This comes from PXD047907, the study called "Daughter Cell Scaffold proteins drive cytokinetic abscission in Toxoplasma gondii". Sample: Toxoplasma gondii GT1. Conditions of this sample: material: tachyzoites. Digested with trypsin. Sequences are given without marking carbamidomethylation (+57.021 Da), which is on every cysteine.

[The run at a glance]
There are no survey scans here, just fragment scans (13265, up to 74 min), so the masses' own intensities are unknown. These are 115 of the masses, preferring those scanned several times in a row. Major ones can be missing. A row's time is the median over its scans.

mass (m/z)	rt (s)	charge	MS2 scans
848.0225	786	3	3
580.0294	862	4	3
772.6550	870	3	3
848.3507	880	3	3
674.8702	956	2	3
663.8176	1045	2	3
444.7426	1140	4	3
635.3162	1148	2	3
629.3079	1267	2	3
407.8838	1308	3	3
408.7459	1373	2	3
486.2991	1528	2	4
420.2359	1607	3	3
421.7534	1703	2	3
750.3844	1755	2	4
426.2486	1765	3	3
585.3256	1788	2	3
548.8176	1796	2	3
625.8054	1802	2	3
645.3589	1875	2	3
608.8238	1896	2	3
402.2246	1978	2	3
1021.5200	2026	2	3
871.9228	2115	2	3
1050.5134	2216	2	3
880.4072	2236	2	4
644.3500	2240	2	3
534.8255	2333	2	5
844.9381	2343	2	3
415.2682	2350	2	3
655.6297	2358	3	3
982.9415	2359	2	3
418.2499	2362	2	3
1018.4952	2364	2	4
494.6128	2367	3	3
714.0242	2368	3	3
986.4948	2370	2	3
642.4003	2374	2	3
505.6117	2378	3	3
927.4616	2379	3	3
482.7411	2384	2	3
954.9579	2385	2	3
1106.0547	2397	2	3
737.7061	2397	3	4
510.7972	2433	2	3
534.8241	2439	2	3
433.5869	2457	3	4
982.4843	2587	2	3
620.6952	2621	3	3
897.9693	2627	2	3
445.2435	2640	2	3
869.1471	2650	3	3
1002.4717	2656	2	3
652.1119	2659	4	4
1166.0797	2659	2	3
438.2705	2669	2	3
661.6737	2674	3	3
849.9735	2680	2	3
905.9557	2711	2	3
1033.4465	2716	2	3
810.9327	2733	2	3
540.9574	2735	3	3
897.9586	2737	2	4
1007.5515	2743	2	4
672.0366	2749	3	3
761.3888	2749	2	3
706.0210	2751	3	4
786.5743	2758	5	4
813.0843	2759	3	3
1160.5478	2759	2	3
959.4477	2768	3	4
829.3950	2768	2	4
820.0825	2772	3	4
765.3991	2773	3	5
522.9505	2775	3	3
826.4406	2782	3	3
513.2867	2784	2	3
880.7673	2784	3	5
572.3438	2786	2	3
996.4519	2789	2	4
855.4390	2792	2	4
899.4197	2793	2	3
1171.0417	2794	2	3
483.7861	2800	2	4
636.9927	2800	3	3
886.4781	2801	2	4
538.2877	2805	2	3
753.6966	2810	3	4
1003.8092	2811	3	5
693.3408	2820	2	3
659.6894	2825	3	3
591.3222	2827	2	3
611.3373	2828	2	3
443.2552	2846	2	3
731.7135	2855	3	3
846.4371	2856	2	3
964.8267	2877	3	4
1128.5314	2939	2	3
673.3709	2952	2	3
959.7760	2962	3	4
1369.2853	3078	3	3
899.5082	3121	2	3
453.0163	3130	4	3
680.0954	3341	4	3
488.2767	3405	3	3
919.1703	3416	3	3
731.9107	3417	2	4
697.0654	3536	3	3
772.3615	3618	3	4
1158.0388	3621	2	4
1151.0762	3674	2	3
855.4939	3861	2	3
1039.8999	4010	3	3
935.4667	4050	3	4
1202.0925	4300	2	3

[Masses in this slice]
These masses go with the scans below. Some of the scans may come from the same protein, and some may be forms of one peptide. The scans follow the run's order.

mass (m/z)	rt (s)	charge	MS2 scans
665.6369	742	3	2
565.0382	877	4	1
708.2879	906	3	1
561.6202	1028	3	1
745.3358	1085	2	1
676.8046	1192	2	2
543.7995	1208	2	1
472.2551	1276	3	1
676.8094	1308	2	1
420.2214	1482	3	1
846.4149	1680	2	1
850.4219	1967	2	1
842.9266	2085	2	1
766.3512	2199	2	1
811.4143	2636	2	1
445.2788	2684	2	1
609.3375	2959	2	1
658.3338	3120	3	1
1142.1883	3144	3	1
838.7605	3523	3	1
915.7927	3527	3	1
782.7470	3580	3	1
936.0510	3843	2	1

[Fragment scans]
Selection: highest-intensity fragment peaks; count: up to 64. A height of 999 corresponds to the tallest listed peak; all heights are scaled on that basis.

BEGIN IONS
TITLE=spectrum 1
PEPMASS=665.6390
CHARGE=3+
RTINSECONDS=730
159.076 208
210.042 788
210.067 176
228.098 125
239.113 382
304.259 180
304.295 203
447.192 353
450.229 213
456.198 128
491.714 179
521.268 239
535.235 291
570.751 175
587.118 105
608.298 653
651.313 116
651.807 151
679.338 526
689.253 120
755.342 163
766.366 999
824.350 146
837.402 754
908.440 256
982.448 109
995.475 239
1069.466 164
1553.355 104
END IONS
Assignment: THPSSSSASSASAASASASSTR, probability 90%
Peak identities: internal-SA = 159.076, b2 = 239.113, y4 = 450.229, b10-H2O 2+ = 456.198, b11-H2O 2+ = 491.714, y5 = 521.268, b12-H2O 2+ = 535.235, b13-H2O 2+ = 570.751, y6 = 608.298, y7 = 679.338, y8 = 766.366, b9-H2O = 824.350, y9 = 837.402, y10 = 908.440, y11 = 995.475

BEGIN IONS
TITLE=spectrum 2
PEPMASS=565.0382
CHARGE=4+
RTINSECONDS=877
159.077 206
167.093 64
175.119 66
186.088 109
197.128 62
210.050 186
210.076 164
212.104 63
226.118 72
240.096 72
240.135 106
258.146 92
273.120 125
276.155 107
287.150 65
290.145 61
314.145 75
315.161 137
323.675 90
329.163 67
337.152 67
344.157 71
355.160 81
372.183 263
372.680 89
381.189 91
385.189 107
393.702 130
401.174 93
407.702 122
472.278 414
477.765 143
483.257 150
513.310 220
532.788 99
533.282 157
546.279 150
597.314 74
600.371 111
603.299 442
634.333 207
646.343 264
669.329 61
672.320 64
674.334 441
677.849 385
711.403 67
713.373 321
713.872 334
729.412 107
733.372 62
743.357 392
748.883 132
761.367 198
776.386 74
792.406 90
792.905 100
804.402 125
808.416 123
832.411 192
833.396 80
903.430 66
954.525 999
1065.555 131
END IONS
Assignment: FRGGQGASAASGQQPQEKPVEK, probability 99%
Peak identities: internal-AS = 159.077, internal-GQ = 186.088, internal-PV = 197.128, internal-QP = 226.118, y2-H2O = 258.146, internal-SGQ = 273.120, y2 = 276.155, b2-NH3 = 287.150, internal-GQQ = 314.145, b7-NH3 2+ = 329.163, internal-PQE-H2O = 337.152, internal-QGAS = 344.157, internal-PQE = 355.160, b8-H2O 2+ = 372.183, b8-NH3 2+ = 372.680, b8 2+ = 381.189, b9-H2O 2+ = 407.702, y4 = 472.278, y8 2+ = 477.765, internal-PQEK = 483.257, y9-H2O 2+ = 532.788, y9-NH3 2+ = 533.282, b5 = 546.279, y10-NH3 2+ = 597.314, y5 = 600.371, b6 = 603.299, y11 2+ = 634.333, a7 = 646.343, y12-NH3 2+ = 669.329, b7 = 674.334, y12 2+ = 677.849, y6-H2O = 711.403, y13 2+ = 713.373, y13 2+ M+1 = 713.872, y6 = 729.412, a8 = 733.372, b8-H2O = 743.357, y14 2+ = 748.883, b8 = 761.367, y15 2+ = 792.406, y15 2+ M+1 = 792.905, b9 = 832.411, b10 = 903.430, y8 = 954.525, y9-NH3 = 1065.555

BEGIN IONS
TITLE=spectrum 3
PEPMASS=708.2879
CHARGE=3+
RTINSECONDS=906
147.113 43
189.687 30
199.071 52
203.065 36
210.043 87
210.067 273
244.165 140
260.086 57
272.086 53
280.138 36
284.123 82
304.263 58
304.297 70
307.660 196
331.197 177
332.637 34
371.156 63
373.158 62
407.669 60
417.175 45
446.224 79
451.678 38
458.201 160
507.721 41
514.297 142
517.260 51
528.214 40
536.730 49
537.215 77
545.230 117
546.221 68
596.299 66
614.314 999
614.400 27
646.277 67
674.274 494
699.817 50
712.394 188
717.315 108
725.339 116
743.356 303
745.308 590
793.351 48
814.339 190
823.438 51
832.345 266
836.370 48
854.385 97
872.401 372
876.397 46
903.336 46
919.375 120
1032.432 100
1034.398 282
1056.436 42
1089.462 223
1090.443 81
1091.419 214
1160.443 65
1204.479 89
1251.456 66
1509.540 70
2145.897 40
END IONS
Assignment: RGEDSEASSDGCEEPADSPK, probability 99%
Peak identities: y1 = 147.113, internal-DS = 203.065, y2 = 244.165, internal-SDG = 260.086, internal-PAD = 284.123, y6 2+ = 307.660, y3 = 331.197, internal-PADS = 371.156, b7 2+ = 373.158, b8-H2O 2+ = 407.669, y4 = 446.224, b9-NH3 2+ = 451.678, b4 = 458.201, y5 = 517.260, b11-H2O 2+ = 537.215, b5 = 545.230, b11 2+ = 546.221, y6-H2O = 596.299, y6 = 614.314, a6 = 646.277, b6 = 674.274, a7 = 717.315, y7-H2O = 725.339, y7 = 743.356, b7 = 745.308, b8-H2O = 814.339, b8 = 832.345, y8-H2O = 854.385, y8 = 872.401, b9 = 919.375, y9 = 1032.432, b10 = 1034.398, y10 = 1089.462, b11 = 1091.419, y11 = 1204.479, b12 = 1251.456, b14 = 1509.540
Probably co-isolated: AAHPESEATNSGEQPTPAAQK (3+, m/z 707.67): b3 = 280.138, y5 = 514.297, y7 = 712.394, b8 = 793.351

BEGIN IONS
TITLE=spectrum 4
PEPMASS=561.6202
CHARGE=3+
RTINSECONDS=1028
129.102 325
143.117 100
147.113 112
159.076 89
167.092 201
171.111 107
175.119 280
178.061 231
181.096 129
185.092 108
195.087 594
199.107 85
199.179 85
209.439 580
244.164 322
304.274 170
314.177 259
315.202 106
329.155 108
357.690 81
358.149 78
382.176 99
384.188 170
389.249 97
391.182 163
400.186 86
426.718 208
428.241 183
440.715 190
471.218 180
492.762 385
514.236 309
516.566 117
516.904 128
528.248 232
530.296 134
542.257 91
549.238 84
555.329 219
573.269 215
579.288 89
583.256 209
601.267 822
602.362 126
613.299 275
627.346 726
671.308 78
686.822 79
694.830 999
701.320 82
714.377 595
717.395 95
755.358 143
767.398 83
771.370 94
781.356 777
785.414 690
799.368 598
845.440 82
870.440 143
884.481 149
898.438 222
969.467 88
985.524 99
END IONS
Assignment: RGDGQSPTVASPSGAAPK, probability 99%
Peak identities: y1-H2O = 129.102, internal-VA-CO = 143.117, y1 = 147.113, internal-AS = 159.076, internal-VA = 171.111, internal-PT-H2O = 181.096, internal-SP = 185.092, internal-PT = 199.107, y2 = 244.164, y7 2+ = 314.177, y3 = 315.202, b3 = 329.155, y8 2+ = 357.690, internal-PSGAA = 384.188, b8-H2O 2+ = 391.182, b8 2+ = 400.186, b9-H2O 2+ = 440.715, b5 = 514.236, y6 = 530.296, a6 = 573.269, b6-H2O = 583.256, b6 = 601.267, y7 = 627.346, y8 = 714.377, y17-NH3 2+ = 755.358, y9-H2O = 767.398, a8 = 771.370, b8-H2O = 781.356, y9 = 785.414, b8 = 799.368, a9 = 870.440, y10 = 884.481, b9 = 898.438, b10 = 969.467, y11 = 985.524

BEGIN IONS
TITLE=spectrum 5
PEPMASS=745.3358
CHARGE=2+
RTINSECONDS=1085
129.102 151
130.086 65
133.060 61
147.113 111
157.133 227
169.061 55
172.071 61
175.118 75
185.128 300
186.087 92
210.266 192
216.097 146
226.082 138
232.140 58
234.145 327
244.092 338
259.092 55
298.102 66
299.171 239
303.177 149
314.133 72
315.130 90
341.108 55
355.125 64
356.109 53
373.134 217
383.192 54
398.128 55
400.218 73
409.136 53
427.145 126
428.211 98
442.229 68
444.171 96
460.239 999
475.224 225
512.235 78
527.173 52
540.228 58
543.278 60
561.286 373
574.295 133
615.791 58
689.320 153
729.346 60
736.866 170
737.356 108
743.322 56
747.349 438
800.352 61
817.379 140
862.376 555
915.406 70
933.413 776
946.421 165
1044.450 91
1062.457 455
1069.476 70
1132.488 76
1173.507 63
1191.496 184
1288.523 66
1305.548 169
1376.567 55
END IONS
Assignment: LANEEADGETPESK, probability 99%
Peak identities: y1-H2O = 129.102, y1-NH3 = 130.086, y1 = 147.113, a2 = 157.133, b2 = 185.128, internal-AN = 186.087, internal-NE-CO = 216.097, internal-NE-H2O = 226.082, y2 = 234.145, internal-NE = 244.092, internal-EE = 259.092, b3 = 299.171, internal-PES = 314.133, internal-ANE = 315.130, internal-NEE-H2O = 355.125, internal-NEE = 373.134, a4 = 400.218, b4 = 428.211, y4-H2O = 442.229, internal-ANEE = 444.171, y4 = 460.239, b5-NH3 = 540.228, y5-H2O = 543.278, y5 = 561.286, y7-H2O = 729.346, b7 = 743.322, y7 = 747.349, y8 = 862.376, y9-H2O = 915.406, y9 = 933.413, y10-H2O = 1044.450, y10 = 1062.457, y11 = 1191.496, y12-NH3 = 1288.523, y12 = 1305.548, y13 = 1376.567

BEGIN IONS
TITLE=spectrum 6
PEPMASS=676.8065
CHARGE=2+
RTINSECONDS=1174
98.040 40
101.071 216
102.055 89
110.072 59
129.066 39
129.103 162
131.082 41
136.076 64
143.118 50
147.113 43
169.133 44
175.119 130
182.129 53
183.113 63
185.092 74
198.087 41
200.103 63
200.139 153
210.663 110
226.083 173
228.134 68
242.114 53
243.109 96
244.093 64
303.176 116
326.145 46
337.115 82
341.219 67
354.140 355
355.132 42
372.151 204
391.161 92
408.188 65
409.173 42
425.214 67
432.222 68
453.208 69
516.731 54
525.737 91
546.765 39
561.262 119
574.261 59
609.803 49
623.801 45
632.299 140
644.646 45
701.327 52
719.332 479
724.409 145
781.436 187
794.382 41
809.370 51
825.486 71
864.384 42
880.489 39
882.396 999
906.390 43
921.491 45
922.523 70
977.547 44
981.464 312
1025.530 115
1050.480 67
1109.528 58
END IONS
Assignment: ENQVYSAEEQR, probability 99%
Peak identities: imm Q = 101.071, a1 = 102.055, imm Y = 136.076, y1 = 175.119, internal-QV-CO = 200.139, b2-H2O = 226.083, internal-QV = 228.134, internal-NQ = 243.109, b2 = 244.093, y2 = 303.176, b3-H2O = 354.140, b3 = 372.151, y3 = 432.222, b4-H2O = 453.208, y4 = 561.262, y5 = 632.299, y6-H2O = 701.327, y6 = 719.332, y7-H2O = 864.384, y7 = 882.396, y8 = 981.464, y9 = 1109.528

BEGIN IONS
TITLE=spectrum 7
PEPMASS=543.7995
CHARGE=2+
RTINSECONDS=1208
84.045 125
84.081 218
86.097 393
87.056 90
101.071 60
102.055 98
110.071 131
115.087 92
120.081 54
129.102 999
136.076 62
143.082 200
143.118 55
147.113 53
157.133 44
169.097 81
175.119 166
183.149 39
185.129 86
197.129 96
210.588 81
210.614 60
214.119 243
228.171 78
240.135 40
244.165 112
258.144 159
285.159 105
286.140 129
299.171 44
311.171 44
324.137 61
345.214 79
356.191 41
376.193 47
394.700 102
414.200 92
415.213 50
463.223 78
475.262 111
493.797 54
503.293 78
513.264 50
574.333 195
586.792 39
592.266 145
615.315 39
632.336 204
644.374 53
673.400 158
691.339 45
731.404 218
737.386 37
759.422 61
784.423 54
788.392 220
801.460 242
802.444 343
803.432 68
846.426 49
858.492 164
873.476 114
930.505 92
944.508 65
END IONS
Assignment: AAAAAVEQTVR, probability 99%
Peak identities: imm E-H2O = 84.045, imm Q = 101.071, imm E = 102.055, a2 = 115.087, b2 = 143.082, y1 = 175.119, b3 = 214.119, b4 = 285.159, b5 = 356.191, y4 = 503.293, y5-NH3 = 615.315, y5 = 632.336, y6 = 731.404, y7-H2O = 784.423, y7 = 802.444, y8 = 873.476, y9 = 944.508

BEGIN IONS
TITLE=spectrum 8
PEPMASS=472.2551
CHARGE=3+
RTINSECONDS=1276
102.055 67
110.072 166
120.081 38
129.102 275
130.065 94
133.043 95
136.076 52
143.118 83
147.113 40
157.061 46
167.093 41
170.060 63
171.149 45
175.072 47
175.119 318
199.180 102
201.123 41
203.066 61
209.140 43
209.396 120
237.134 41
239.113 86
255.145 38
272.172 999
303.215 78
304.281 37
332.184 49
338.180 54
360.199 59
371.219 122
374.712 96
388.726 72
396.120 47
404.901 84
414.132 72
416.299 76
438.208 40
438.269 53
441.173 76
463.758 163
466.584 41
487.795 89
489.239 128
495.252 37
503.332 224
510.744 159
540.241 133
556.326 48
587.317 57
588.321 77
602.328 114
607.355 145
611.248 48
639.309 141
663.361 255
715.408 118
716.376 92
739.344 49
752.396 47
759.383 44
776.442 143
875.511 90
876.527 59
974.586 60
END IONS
Assignment: SDTHVVLCSLKR, probability 99%
Peak identities: imm H = 110.072, imm C(cam) = 133.043, a2 = 175.072, y1 = 175.119, b2 = 203.066, y2 = 303.215, y5 2+ = 332.184, internal-THV = 338.180, y9 3+ = 371.219, y6 2+ = 388.726, y10 3+ = 404.901, y3 = 416.299, b4 = 441.173, p-NH3 3+ = 466.584, y8 2+ = 487.795, y4 = 503.332, b5 = 540.241, y9 2+ = 556.326, b6 = 639.309, y5 = 663.361, b7 = 752.396, y6 = 776.442, y7 = 875.511, y8 = 974.586

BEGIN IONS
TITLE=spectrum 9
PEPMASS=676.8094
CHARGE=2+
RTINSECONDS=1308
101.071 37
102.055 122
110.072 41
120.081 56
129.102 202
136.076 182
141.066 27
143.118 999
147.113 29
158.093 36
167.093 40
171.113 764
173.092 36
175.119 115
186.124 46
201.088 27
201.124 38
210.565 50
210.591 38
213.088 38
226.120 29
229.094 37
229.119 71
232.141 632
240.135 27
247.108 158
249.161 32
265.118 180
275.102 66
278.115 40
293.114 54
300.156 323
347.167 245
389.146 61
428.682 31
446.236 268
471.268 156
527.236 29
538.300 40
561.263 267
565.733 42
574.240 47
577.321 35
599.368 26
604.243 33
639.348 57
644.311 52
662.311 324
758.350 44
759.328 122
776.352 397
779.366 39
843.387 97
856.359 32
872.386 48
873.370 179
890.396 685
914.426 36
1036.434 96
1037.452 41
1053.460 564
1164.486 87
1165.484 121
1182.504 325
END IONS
Assignment: AVEYNNTDVDGR, probability 99%
Peak identities: imm E = 102.055, imm Y = 136.076, a2 = 143.118, y1-NH3 = 158.093, b2 = 171.113, y1 = 175.119, internal-VE-CO = 201.124, internal-NN = 229.094, internal-VE = 229.119, y2 = 232.141, internal-EY-CO = 265.118, internal-EY-H2O = 275.102, internal-YN = 278.115, internal-EY = 293.114, b3 = 300.156, y3 = 347.167, y4 = 446.236, y9 2+ = 527.236, y5 = 561.263, y6 = 662.311, y7-H2O = 758.350, y7-NH3 = 759.328, y7 = 776.352, y8-H2O = 872.386, y8-NH3 = 873.370, y8 = 890.396, y9-NH3 = 1036.434, y9 = 1053.460, y10-H2O = 1164.486, y10-NH3 = 1165.484, y10 = 1182.504

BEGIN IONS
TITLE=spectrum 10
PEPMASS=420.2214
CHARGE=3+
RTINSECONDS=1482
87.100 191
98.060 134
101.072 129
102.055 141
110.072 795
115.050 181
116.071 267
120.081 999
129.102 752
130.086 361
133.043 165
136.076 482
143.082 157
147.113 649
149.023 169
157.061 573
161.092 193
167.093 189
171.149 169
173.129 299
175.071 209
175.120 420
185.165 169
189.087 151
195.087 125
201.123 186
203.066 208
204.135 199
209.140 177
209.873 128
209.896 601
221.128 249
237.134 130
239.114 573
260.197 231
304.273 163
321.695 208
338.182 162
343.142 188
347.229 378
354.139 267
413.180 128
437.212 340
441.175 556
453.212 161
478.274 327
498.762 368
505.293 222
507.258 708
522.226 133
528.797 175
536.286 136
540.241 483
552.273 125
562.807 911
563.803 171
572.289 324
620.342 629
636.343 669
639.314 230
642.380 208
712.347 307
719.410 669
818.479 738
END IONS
Compared with scan 8, the neutral mass is about 156.10 Da lighter. Recurring here: that scan's b2, b4, b5 and b6. Shifted by that mass: that scan's y2 to 147.113 (y1 here), y3 to 260.197 (y2 here), y4 to 347.229 (y3 here), y5 to 507.258 (y4 here), y6 to 620.342 (y5 here).
Assignment: SDTHVVLCSLK, probability 99%
Peak identities: imm H = 110.072, y1-H2O = 129.102, y1-NH3 = 130.086, imm C(cam) = 133.043, y1 = 147.113, a2 = 175.071, b2 = 203.066, y2 = 260.197, internal-THV = 338.182, y3 = 347.229, internal-DTH = 354.139, a4 = 413.180, b4 = 441.175, internal-DTHV = 453.212, y8 2+ = 478.274, y4 = 507.258, b5-H2O = 522.226, y9 2+ = 528.797, b5 = 540.241, y5 = 620.342, b6 = 639.314, y6 = 719.410, y7 = 818.479

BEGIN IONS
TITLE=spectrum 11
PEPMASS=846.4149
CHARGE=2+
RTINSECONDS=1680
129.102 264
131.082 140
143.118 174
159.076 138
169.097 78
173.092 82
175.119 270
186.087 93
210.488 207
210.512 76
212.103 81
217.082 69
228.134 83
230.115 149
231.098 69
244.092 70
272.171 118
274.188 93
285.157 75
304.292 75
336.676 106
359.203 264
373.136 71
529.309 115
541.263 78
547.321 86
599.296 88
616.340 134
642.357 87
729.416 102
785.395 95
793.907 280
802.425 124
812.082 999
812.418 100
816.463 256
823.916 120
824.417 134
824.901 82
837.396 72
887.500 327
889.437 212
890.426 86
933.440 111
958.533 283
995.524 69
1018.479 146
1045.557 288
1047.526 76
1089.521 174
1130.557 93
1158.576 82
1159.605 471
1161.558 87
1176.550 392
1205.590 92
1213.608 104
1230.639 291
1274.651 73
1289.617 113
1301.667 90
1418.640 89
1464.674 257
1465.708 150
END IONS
Assignment: SSSEAANSAASLSAVSPR, probability 99%
Peak identities: y1 = 175.119, internal-SAA-H2O = 212.103, internal-SAA = 230.115, b3-H2O = 244.092, y2 = 272.171, y3 = 359.203, b4-H2O = 373.136, y5 = 529.309, y6 = 616.340, y7 = 729.416, y17-H2O 2+ = 793.907, y8 = 816.463, p-H2O 2+ = 837.396, y9 = 887.500, y10 = 958.533, y11 = 1045.557, y12 = 1159.605, y13-NH3 = 1213.608, y13 = 1230.639, y14 = 1301.667

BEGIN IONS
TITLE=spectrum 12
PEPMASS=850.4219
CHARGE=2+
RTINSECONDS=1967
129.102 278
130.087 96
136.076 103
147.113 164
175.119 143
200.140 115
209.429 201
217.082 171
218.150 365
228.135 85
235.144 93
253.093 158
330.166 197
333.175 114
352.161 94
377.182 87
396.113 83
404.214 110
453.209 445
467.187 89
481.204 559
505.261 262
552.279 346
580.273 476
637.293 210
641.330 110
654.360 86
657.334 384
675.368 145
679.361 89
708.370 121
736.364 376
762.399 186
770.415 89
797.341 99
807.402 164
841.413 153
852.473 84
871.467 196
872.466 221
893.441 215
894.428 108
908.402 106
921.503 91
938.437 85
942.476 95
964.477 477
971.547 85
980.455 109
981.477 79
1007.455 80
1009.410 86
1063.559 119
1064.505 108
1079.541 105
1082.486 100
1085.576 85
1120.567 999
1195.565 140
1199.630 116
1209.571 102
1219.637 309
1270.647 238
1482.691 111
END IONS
Assignment: IDDHVGVAMSGITADAK, probability 99%
Peak identities: y1-H2O = 129.102, y1-NH3 = 130.087, y1 = 147.113, y2-H2O = 200.140, y2 = 218.150, internal-GVA = 228.135, internal-DH = 253.093, y3 = 333.175, internal-DHV = 352.161, y4 = 404.214, a4 = 453.209, internal-DDHV = 467.187, b4 = 481.204, y5 = 505.261, y12-NH3 2+ = 552.279, b5 = 580.273, b6 = 637.293, y7 = 675.368, a7 = 708.370, b7 = 736.364, y8 = 762.399, b8 = 807.402, p-H2O 2+ = 841.413, y9 = 893.441, b9 = 938.437, y10 = 964.477, b10-H2O = 1007.455, b11 = 1082.486, y12 = 1120.567, y13 = 1219.637, b15 = 1482.691

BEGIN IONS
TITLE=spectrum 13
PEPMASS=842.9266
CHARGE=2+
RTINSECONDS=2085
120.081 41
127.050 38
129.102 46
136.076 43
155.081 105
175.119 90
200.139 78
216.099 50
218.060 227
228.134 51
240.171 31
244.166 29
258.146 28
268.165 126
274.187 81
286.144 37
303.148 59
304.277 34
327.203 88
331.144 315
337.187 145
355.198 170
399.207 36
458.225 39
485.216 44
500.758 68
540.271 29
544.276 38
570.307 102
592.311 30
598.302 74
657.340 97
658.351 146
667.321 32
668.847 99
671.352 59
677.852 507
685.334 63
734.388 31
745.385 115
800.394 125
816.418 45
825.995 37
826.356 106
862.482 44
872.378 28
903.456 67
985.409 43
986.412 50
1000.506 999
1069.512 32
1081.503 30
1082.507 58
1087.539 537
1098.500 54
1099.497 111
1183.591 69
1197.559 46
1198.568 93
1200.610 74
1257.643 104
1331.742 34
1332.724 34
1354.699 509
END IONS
Assignment: CGLPGLSPSASPSAEVR, probability 99%
Peak identities: internal-PG = 155.081, y1 = 175.119, b2 = 218.060, internal-GLS = 258.146, internal-GLP = 268.165, y2 = 274.187, a3 = 303.148, b3 = 331.144, internal-PGLS = 355.198, b5 = 485.216, y10 2+ = 500.758, y11 2+ = 544.276, a6 = 570.307, b6 = 598.302, a7 = 657.340, y6 = 658.351, b7-H2O = 667.321, y14-H2O 2+ = 668.847, y14 2+ = 677.852, b7 = 685.334, y15 2+ = 734.388, y7 = 745.385, y8 = 816.418, y9 = 903.456, y10 = 1000.506, y11 = 1087.539, y12-NH3 = 1183.591, y13 = 1257.643, y14 = 1354.699

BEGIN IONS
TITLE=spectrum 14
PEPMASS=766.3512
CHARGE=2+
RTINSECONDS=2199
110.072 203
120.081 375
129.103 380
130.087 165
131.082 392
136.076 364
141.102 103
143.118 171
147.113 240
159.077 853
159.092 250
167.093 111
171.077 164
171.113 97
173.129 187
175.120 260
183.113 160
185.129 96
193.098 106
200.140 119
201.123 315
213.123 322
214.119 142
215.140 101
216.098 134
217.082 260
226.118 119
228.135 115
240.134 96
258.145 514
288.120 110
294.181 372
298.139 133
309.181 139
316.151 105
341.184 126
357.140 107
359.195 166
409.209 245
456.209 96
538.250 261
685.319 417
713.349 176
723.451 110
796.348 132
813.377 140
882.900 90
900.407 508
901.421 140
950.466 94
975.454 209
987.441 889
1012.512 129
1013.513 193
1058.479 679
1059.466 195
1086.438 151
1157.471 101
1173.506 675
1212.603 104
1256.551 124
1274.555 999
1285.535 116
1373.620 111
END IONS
Assignment: SAVTDASSQFEDFK, probability 99%
Peak identities: imm F = 120.081, y1-H2O = 129.103, y1-NH3 = 130.087, a2 = 131.082, internal-AV-CO = 143.118, y1 = 147.113, b2 = 159.077, internal-AV = 171.113, internal-VT-CO = 173.129, internal-VT-H2O = 183.113, internal-VT = 201.123, internal-SQ = 216.098, internal-TD = 217.082, b3-H2O = 240.134, b3 = 258.145, internal-TDA = 288.120, y2 = 294.181, internal-VTD-H2O = 298.139, internal-VTD = 316.151, b4-H2O = 341.184, b4 = 359.195, y3 = 409.209, b5-H2O = 456.209, y4 = 538.250, y5 = 685.319, y6-NH3 = 796.348, y6 = 813.377, y7 = 900.407, y8 = 987.441, y9 = 1058.479, y10 = 1173.506, y11-H2O = 1256.551, y11 = 1274.555, y12 = 1373.620

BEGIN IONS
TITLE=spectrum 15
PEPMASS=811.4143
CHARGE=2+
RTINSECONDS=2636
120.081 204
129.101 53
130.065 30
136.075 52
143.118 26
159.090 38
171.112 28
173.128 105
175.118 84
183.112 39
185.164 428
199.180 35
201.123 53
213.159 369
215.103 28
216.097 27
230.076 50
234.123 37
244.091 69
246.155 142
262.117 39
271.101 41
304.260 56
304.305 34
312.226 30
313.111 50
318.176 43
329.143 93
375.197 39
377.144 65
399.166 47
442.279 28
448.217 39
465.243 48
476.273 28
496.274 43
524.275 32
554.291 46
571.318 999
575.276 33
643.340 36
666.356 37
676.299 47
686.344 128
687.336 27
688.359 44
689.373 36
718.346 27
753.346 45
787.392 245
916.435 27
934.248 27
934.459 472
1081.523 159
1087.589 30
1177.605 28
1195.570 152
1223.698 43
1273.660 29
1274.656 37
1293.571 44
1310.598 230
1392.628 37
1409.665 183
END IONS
Assignment: IVVDNFFTDPVEAR, probability 99%
Peak identities: imm F = 120.081, y1 = 175.118, a2 = 185.164, b2 = 213.159, internal-VD = 215.103, internal-DN = 230.076, internal-NF-CO = 234.123, y2 = 246.155, internal-NF = 262.117, b3 = 312.226, internal-VDN = 329.143, y3 = 375.197, internal-DNF = 377.144, b5-NH3 = 524.275, y5-NH3 = 554.291, y5 = 571.318, y6 = 686.344, b6 = 688.359, y7 = 787.392, y8 = 934.459, y9 = 1081.523, y10 = 1195.570, y11-NH3 = 1293.571, y11 = 1310.598, y12-NH3 = 1392.628, y12 = 1409.665

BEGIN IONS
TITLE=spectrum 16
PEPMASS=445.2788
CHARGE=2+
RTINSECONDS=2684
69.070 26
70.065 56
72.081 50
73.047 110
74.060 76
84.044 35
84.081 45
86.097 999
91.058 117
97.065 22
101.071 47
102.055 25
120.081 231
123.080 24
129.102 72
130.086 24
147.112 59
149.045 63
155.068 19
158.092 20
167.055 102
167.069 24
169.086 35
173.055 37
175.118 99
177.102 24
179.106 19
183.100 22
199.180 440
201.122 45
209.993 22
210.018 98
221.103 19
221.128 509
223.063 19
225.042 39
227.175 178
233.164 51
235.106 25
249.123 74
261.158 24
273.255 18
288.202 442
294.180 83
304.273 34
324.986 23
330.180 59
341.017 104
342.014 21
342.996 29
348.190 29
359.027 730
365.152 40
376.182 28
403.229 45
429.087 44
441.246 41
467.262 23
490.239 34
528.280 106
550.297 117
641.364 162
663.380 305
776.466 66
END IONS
Assignment: ILLFDLR, probability 75%; else LLLFDLR, probability 25%
Peak identities under the best match: imm L/I = 86.097, imm F = 120.081, y1-NH3 = 158.092, y1 = 175.118, a2 = 199.180, b2 = 227.175, internal-LF-CO = 233.164, internal-LF = 261.158, y2 = 288.202, y3 = 403.229, y4 = 550.297, y5 = 663.380, y6 = 776.466

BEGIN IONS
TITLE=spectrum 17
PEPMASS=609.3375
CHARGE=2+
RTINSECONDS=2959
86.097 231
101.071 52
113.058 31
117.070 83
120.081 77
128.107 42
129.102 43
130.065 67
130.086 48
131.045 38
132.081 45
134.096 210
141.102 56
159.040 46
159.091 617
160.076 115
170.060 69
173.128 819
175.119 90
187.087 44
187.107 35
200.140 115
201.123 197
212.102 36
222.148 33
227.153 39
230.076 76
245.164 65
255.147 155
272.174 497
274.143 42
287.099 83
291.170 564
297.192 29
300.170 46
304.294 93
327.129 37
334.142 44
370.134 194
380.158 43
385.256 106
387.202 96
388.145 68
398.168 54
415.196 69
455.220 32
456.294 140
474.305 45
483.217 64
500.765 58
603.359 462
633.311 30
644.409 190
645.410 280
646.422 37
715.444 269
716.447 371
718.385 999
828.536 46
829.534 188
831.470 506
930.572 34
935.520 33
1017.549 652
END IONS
Assignment: TVWIDFALPR, probability 99%
Peak identities: imm L/I = 86.097, imm F = 120.081, imm W = 159.091, a2 = 173.128, y1 = 175.119, b2 = 201.123, y2-NH3 = 255.147, y2 = 272.174, internal-WI = 300.170, internal-DFA = 334.142, y3 = 385.256, b3 = 387.202, internal-WID = 415.196, y4 = 456.294, y8-NH3 2+ = 500.765, y5 = 603.359, y6 = 718.385, y7 = 831.470, y8 = 1017.549

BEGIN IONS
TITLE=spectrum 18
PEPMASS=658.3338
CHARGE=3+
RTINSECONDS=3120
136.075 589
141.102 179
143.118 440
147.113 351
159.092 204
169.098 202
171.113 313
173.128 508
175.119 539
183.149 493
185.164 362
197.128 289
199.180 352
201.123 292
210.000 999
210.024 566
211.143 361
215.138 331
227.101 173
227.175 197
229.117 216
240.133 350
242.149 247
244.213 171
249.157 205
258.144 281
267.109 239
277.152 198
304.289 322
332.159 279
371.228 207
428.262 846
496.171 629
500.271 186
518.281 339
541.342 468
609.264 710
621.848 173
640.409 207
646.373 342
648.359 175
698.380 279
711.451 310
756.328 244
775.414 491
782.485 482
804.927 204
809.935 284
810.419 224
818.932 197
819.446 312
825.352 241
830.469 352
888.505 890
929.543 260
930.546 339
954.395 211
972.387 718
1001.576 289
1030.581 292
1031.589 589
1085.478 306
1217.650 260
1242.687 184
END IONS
Assignment: HENDIFSEILEKLEEK, probability 99%
Peak identities: y1 = 147.113, y2-H2O = 258.144, b2 = 267.109, internal-LEK = 371.228, b4 = 496.171, y4-H2O = 500.271, y4 = 518.281, b5 = 609.264, y5 = 646.373, b6 = 756.328, y6 = 775.414, b7-H2O = 825.352, y7 = 888.505, b8-H2O = 954.395, b8 = 972.387, y8 = 1001.576, b9 = 1085.478, y10 = 1217.650

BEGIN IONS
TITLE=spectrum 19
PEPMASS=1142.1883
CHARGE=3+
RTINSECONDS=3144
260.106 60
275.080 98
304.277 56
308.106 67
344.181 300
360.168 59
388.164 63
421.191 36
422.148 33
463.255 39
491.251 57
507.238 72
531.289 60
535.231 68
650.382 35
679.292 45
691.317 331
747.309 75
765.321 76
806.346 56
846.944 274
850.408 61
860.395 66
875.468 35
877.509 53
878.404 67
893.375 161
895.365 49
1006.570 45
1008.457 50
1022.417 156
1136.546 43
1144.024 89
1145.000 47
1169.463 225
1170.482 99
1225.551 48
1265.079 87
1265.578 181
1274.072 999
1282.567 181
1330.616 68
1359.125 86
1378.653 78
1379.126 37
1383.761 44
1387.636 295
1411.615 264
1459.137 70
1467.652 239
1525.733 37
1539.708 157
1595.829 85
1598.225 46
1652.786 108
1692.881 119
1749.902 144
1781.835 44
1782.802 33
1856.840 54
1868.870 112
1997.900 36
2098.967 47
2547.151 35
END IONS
Assignment: TEIFCGGLPYSTTESELKELFESDCGPTTR, probability 99%
Peak identities: internal-CGG = 275.080, internal-FC = 308.106, b3 = 344.181, internal-CGGL = 388.164, internal-IFC = 421.191, internal-FCGG = 422.148, a4 = 463.255, b4 = 491.251, y5 = 531.289, internal-PYSTTE = 679.292, y6 = 691.317, b7-H2O = 747.309, b7 = 765.321, y7 = 806.346, a8 = 850.408, b8-H2O = 860.395, b8 = 878.404, y8 = 893.375, y9 = 1022.417, y20 2+ = 1144.024, b11 = 1225.551, y22-H2O 2+ = 1265.079, y22-NH3 2+ = 1265.578, y22 2+ = 1274.072, y11 = 1282.567, y23 2+ = 1330.616, y24 2+ = 1359.125, y25-NH3 2+ = 1379.126, y25 2+ = 1387.636, y12 = 1411.615, y26-NH3 2+ = 1459.137, y26 2+ = 1467.652, y13 = 1539.708, y14 = 1652.786, y15 = 1781.835, y16 = 1868.870, y17 = 1997.900, y18 = 2098.967, y22 = 2547.151
Probably co-isolated: VCFEGPPDTLYEGGIFTAALK (2+, m/z 1143.06): b2 = 260.106, y6 = 650.382, y9 = 877.509, y15 = 1595.829, y16 = 1692.881, y17 = 1749.902, b16 = 1782.802

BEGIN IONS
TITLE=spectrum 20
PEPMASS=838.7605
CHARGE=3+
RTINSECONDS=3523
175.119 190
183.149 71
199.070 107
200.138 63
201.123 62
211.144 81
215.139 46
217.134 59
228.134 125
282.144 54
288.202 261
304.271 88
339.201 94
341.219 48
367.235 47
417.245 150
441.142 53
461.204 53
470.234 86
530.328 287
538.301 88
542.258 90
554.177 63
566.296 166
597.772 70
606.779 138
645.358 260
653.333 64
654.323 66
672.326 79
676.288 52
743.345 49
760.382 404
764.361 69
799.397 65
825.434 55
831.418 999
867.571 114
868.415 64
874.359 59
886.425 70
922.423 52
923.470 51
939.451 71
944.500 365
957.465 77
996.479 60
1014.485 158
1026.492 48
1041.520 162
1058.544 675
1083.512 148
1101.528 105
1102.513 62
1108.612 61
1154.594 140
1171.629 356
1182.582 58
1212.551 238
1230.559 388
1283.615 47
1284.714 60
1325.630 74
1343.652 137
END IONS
Assignment: QPLPFSESAGSEILNLADDIEIR, probability 99%
Peak identities: y1 = 175.119, internal-PL-CO = 183.149, internal-LN-CO = 200.138, internal-PL = 211.144, internal-LN = 228.134, y2 = 288.202, b3 = 339.201, internal-ILN = 341.219, y3 = 417.245, internal-PFSE = 461.204, y4 = 530.328, b5-NH3 = 566.296, y5 = 645.358, b6-NH3 = 653.333, y6 = 760.382, b7 = 799.397, y7 = 831.418, b8-H2O = 868.415, b8 = 886.425, b9-H2O = 939.451, y8 = 944.500, b9 = 957.465, b10-H2O = 996.479, b10 = 1014.485, y9-NH3 = 1041.520, y9 = 1058.544, b11-H2O = 1083.512, b11 = 1101.528, y10-NH3 = 1154.594, y10 = 1171.629, b12-H2O = 1212.551, b12 = 1230.559, y11 = 1284.714, b13-H2O = 1325.630, b13 = 1343.652

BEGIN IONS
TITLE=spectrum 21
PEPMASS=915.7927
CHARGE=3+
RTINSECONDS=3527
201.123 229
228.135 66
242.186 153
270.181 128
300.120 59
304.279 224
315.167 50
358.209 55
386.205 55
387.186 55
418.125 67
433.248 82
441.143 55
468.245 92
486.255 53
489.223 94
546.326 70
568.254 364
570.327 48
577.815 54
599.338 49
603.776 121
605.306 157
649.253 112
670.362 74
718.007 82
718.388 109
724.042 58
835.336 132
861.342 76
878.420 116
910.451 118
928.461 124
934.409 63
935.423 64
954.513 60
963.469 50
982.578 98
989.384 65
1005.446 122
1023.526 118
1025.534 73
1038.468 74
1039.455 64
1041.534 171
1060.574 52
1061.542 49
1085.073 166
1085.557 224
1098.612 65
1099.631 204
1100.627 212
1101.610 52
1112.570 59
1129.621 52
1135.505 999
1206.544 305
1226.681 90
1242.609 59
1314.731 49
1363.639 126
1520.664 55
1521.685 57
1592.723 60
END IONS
Assignment: TVEGVLEEALLASGGIAPCCLGCLQK, probability 90%
Peak identities: b2 = 201.123, internal-GGI = 228.135, internal-GVL = 270.181, internal-SGGI = 315.167, b4 = 387.186, b5-H2O = 468.245, b5 = 486.255, y9 2+ = 568.254, b6 = 599.338, y10 2+ = 603.776, y5 = 605.306, y6 = 718.388, y7 = 878.420, b9-H2O = 910.451, b9 = 928.461, b10-H2O = 1023.526, b10 = 1041.534, y9 = 1135.505, y10 = 1206.544

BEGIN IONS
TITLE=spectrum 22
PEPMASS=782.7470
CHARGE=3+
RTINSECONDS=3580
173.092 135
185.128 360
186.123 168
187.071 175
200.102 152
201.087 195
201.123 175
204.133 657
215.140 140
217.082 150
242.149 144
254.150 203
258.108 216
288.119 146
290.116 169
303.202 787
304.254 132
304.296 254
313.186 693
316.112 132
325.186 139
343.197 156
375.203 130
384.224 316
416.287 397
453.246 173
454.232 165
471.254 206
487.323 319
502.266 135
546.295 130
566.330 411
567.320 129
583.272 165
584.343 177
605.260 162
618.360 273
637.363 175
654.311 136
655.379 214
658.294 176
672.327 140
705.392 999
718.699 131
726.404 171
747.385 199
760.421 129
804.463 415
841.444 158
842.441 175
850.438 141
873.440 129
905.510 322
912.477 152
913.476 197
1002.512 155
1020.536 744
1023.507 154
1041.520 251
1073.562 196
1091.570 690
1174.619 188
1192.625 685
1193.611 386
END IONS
Assignment: ALQASLAADAELTADTVSMAIVGK, probability 99%
Peak identities: internal-TA = 173.092, b2 = 185.128, y2-H2O = 186.123, internal-AD = 187.071, internal-QA = 200.102, internal-AE = 201.087, internal-SL = 201.123, y2 = 204.133, internal-LT = 215.140, internal-DT = 217.082, internal-LQ = 242.149, internal-AAD = 258.108, internal-TAD = 288.119, internal-SMA = 290.116, y3 = 303.202, b3 = 313.186, internal-DAE = 316.112, internal-ASLA = 343.197, b4 = 384.224, y4 = 416.287, b5-H2O = 453.246, b5-NH3 = 454.232, b5 = 471.254, y5 = 487.323, y10-NH3 2+ = 502.266, y11 2+ = 546.295, b6-H2O = 566.330, b6-NH3 = 567.320, b6 = 584.343, y6 = 618.360, b7-H2O = 637.363, b7 = 655.379, y7 = 705.392, b8 = 726.404, y8 = 804.463, b9 = 841.444, y18-NH3 2+ = 873.440, y9 = 905.510, b10 = 912.477, y10 = 1020.536, b11-H2O = 1023.507, b11 = 1041.520, y11-H2O = 1073.562, y11 = 1091.570, y12-H2O = 1174.619, y12 = 1192.625

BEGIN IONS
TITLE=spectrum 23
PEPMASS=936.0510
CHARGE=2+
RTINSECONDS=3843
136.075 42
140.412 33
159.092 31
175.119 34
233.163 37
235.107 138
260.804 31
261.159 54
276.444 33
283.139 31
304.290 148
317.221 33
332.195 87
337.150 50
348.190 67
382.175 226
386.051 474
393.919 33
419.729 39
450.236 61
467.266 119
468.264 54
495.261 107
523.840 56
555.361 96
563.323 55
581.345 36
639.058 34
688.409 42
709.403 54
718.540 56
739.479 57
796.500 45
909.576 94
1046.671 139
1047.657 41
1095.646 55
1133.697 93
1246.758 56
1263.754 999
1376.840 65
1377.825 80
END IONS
Assignment: YAFLLPAWLLQPIAVR, probability 99%
Peak identities: imm Y = 136.075, imm W = 159.092, y1 = 175.119, internal-FL-CO = 233.163, b2 = 235.107, internal-FL = 261.159, internal-AFL = 332.195, b3 = 382.175, a4 = 467.266, b4 = 495.261, y5 = 555.361, internal-PAWLL = 581.345, internal-PAWLLQ = 709.403, y7 = 796.500, y8 = 909.576, y11 = 1263.754, y12 = 1376.840

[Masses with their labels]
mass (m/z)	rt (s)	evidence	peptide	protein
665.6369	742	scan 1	THPSSSSASSASAASASASSTR	NF-kappa-B-activating protein C-terminal domain-containing protein (S7UPG1)
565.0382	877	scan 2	FRGGQGASAASGQQPQEKPVEK	N-alpha-acetyltransferase 40 (S7V2G8)
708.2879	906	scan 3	RGEDSEASSDGCEEPADSPK	ethanolamine kinase (A0A125YUJ4)
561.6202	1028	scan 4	RGDGQSPTVASPSGAAPK	Toxolysin TLN4 (S7UUS1)
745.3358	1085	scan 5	LANEEADGETPESK	tRNA pseudouridine synthase (S7UW42)
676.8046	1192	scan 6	ENQVYSAEEQR	NF-kappa-B-activating protein C-terminal domain-containing protein (S7UPG1)
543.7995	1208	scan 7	AAAAAVEQTVR	N-alpha-acetyltransferase 40 (S7V2G8)
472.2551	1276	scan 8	SDTHVVLCSLKR	Putative proteasome subunit alpha type 1 (S7V092)
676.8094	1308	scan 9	AVEYNNTDVDGR	RNA recognition motif-containing protein (S7W432)
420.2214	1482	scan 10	SDTHVVLCSLK	Putative proteasome subunit alpha type 1 (S7V092)
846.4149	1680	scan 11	SSSEAANSAASLSAVSPR	ethanolamine kinase (A0A125YUJ4)
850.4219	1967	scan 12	IDDHVGVAMSGITADAK	Putative proteasome subunit alpha type 1 (S7V092)
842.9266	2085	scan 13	CGLPGLSPSASPSAEVR	Toxolysin TLN4 (S7UUS1)
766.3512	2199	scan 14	SAVTDASSQFEDFK	Toxolysin TLN4 (S7UUS1)
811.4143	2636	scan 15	IVVDNFFTDPVEAR	Toxolysin TLN4 (S7UUS1)
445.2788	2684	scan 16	ILLFDLR (I or L uncertain)	ethanolamine kinase (A0A125YUJ4)
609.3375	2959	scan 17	TVWIDFALPR	RNA recognition motif-containing protein (S7W432)
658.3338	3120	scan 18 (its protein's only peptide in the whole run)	HENDIFSEILEKLEEK	Uncharacterized protein (S7W2X1) (rests on one peptide)
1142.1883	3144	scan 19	TEIFCGGLPYSTTESELKELFESDCGPTTR	RNA recognition motif-containing protein (S7W432)
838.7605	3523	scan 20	QPLPFSESAGSEILNLADDIEIR	Toxolysin TLN4 (S7UUS1)
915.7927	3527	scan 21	TVEGVLEEALLASGGIAPCCLGCLQK	tRNA pseudouridine synthase (S7UW42)
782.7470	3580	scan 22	ALQASLAADAELTADTVSMAIVGK	Putative proteasome subunit alpha type 1 (S7V092)
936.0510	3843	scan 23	YAFLLPAWLLQPIAVR	tRNA pseudouridine synthase (S7UW42)

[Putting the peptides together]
- Scans 1 and 6: 2 peptides of NF-kappa-B-activating protein C-terminal domain-containing protein (TGGT1_288350, S7UPG1). These scans cover residues 559-580 and 998-1008 of its 1053 residues.
- Scans 2 and 7: 2 peptides of N-alpha-acetyltransferase 40 (TGGT1_230060, S7V2G8). These scans cover residues 51-61 and 79-100 of its 333 residues.
- Scans 3, 11 and 16: 3 peptides of ethanolamine kinase (TGGT1_306540, A0A125YUJ4). These scans cover residues 21-38, 335-354 and 362-368 of its 547 residues.
- Scans 4, 13, 14, 15 and 20: 5 peptides of Toxolysin TLN4 (TGGT1_206510, S7UUS1). These scans cover residues 1106-1119, 1158-1180, 1391-1407, 1548-1565 and 1638-1651 of its 2435 residues.
- Scans 5, 21 and 23: 3 peptides of tRNA pseudouridine synthase (TGGT1_224200, S7UW42). These scans cover residues 146-159, 282-307 and 480-495 of its 901 residues.
- Scans 8, 10, 12 and 22: 4 peptides of Putative proteasome subunit alpha type 1 (TGGT1_278050, S7V092). These scans cover residues 40-51, 66-82 and 194-217 of its 247 residues.
- Scans 9, 17 and 19: 3 peptides of RNA recognition motif-containing protein (TGGT1_291930, S7W432). These scans cover residues 444-473 and 615-636 of its 705 residues.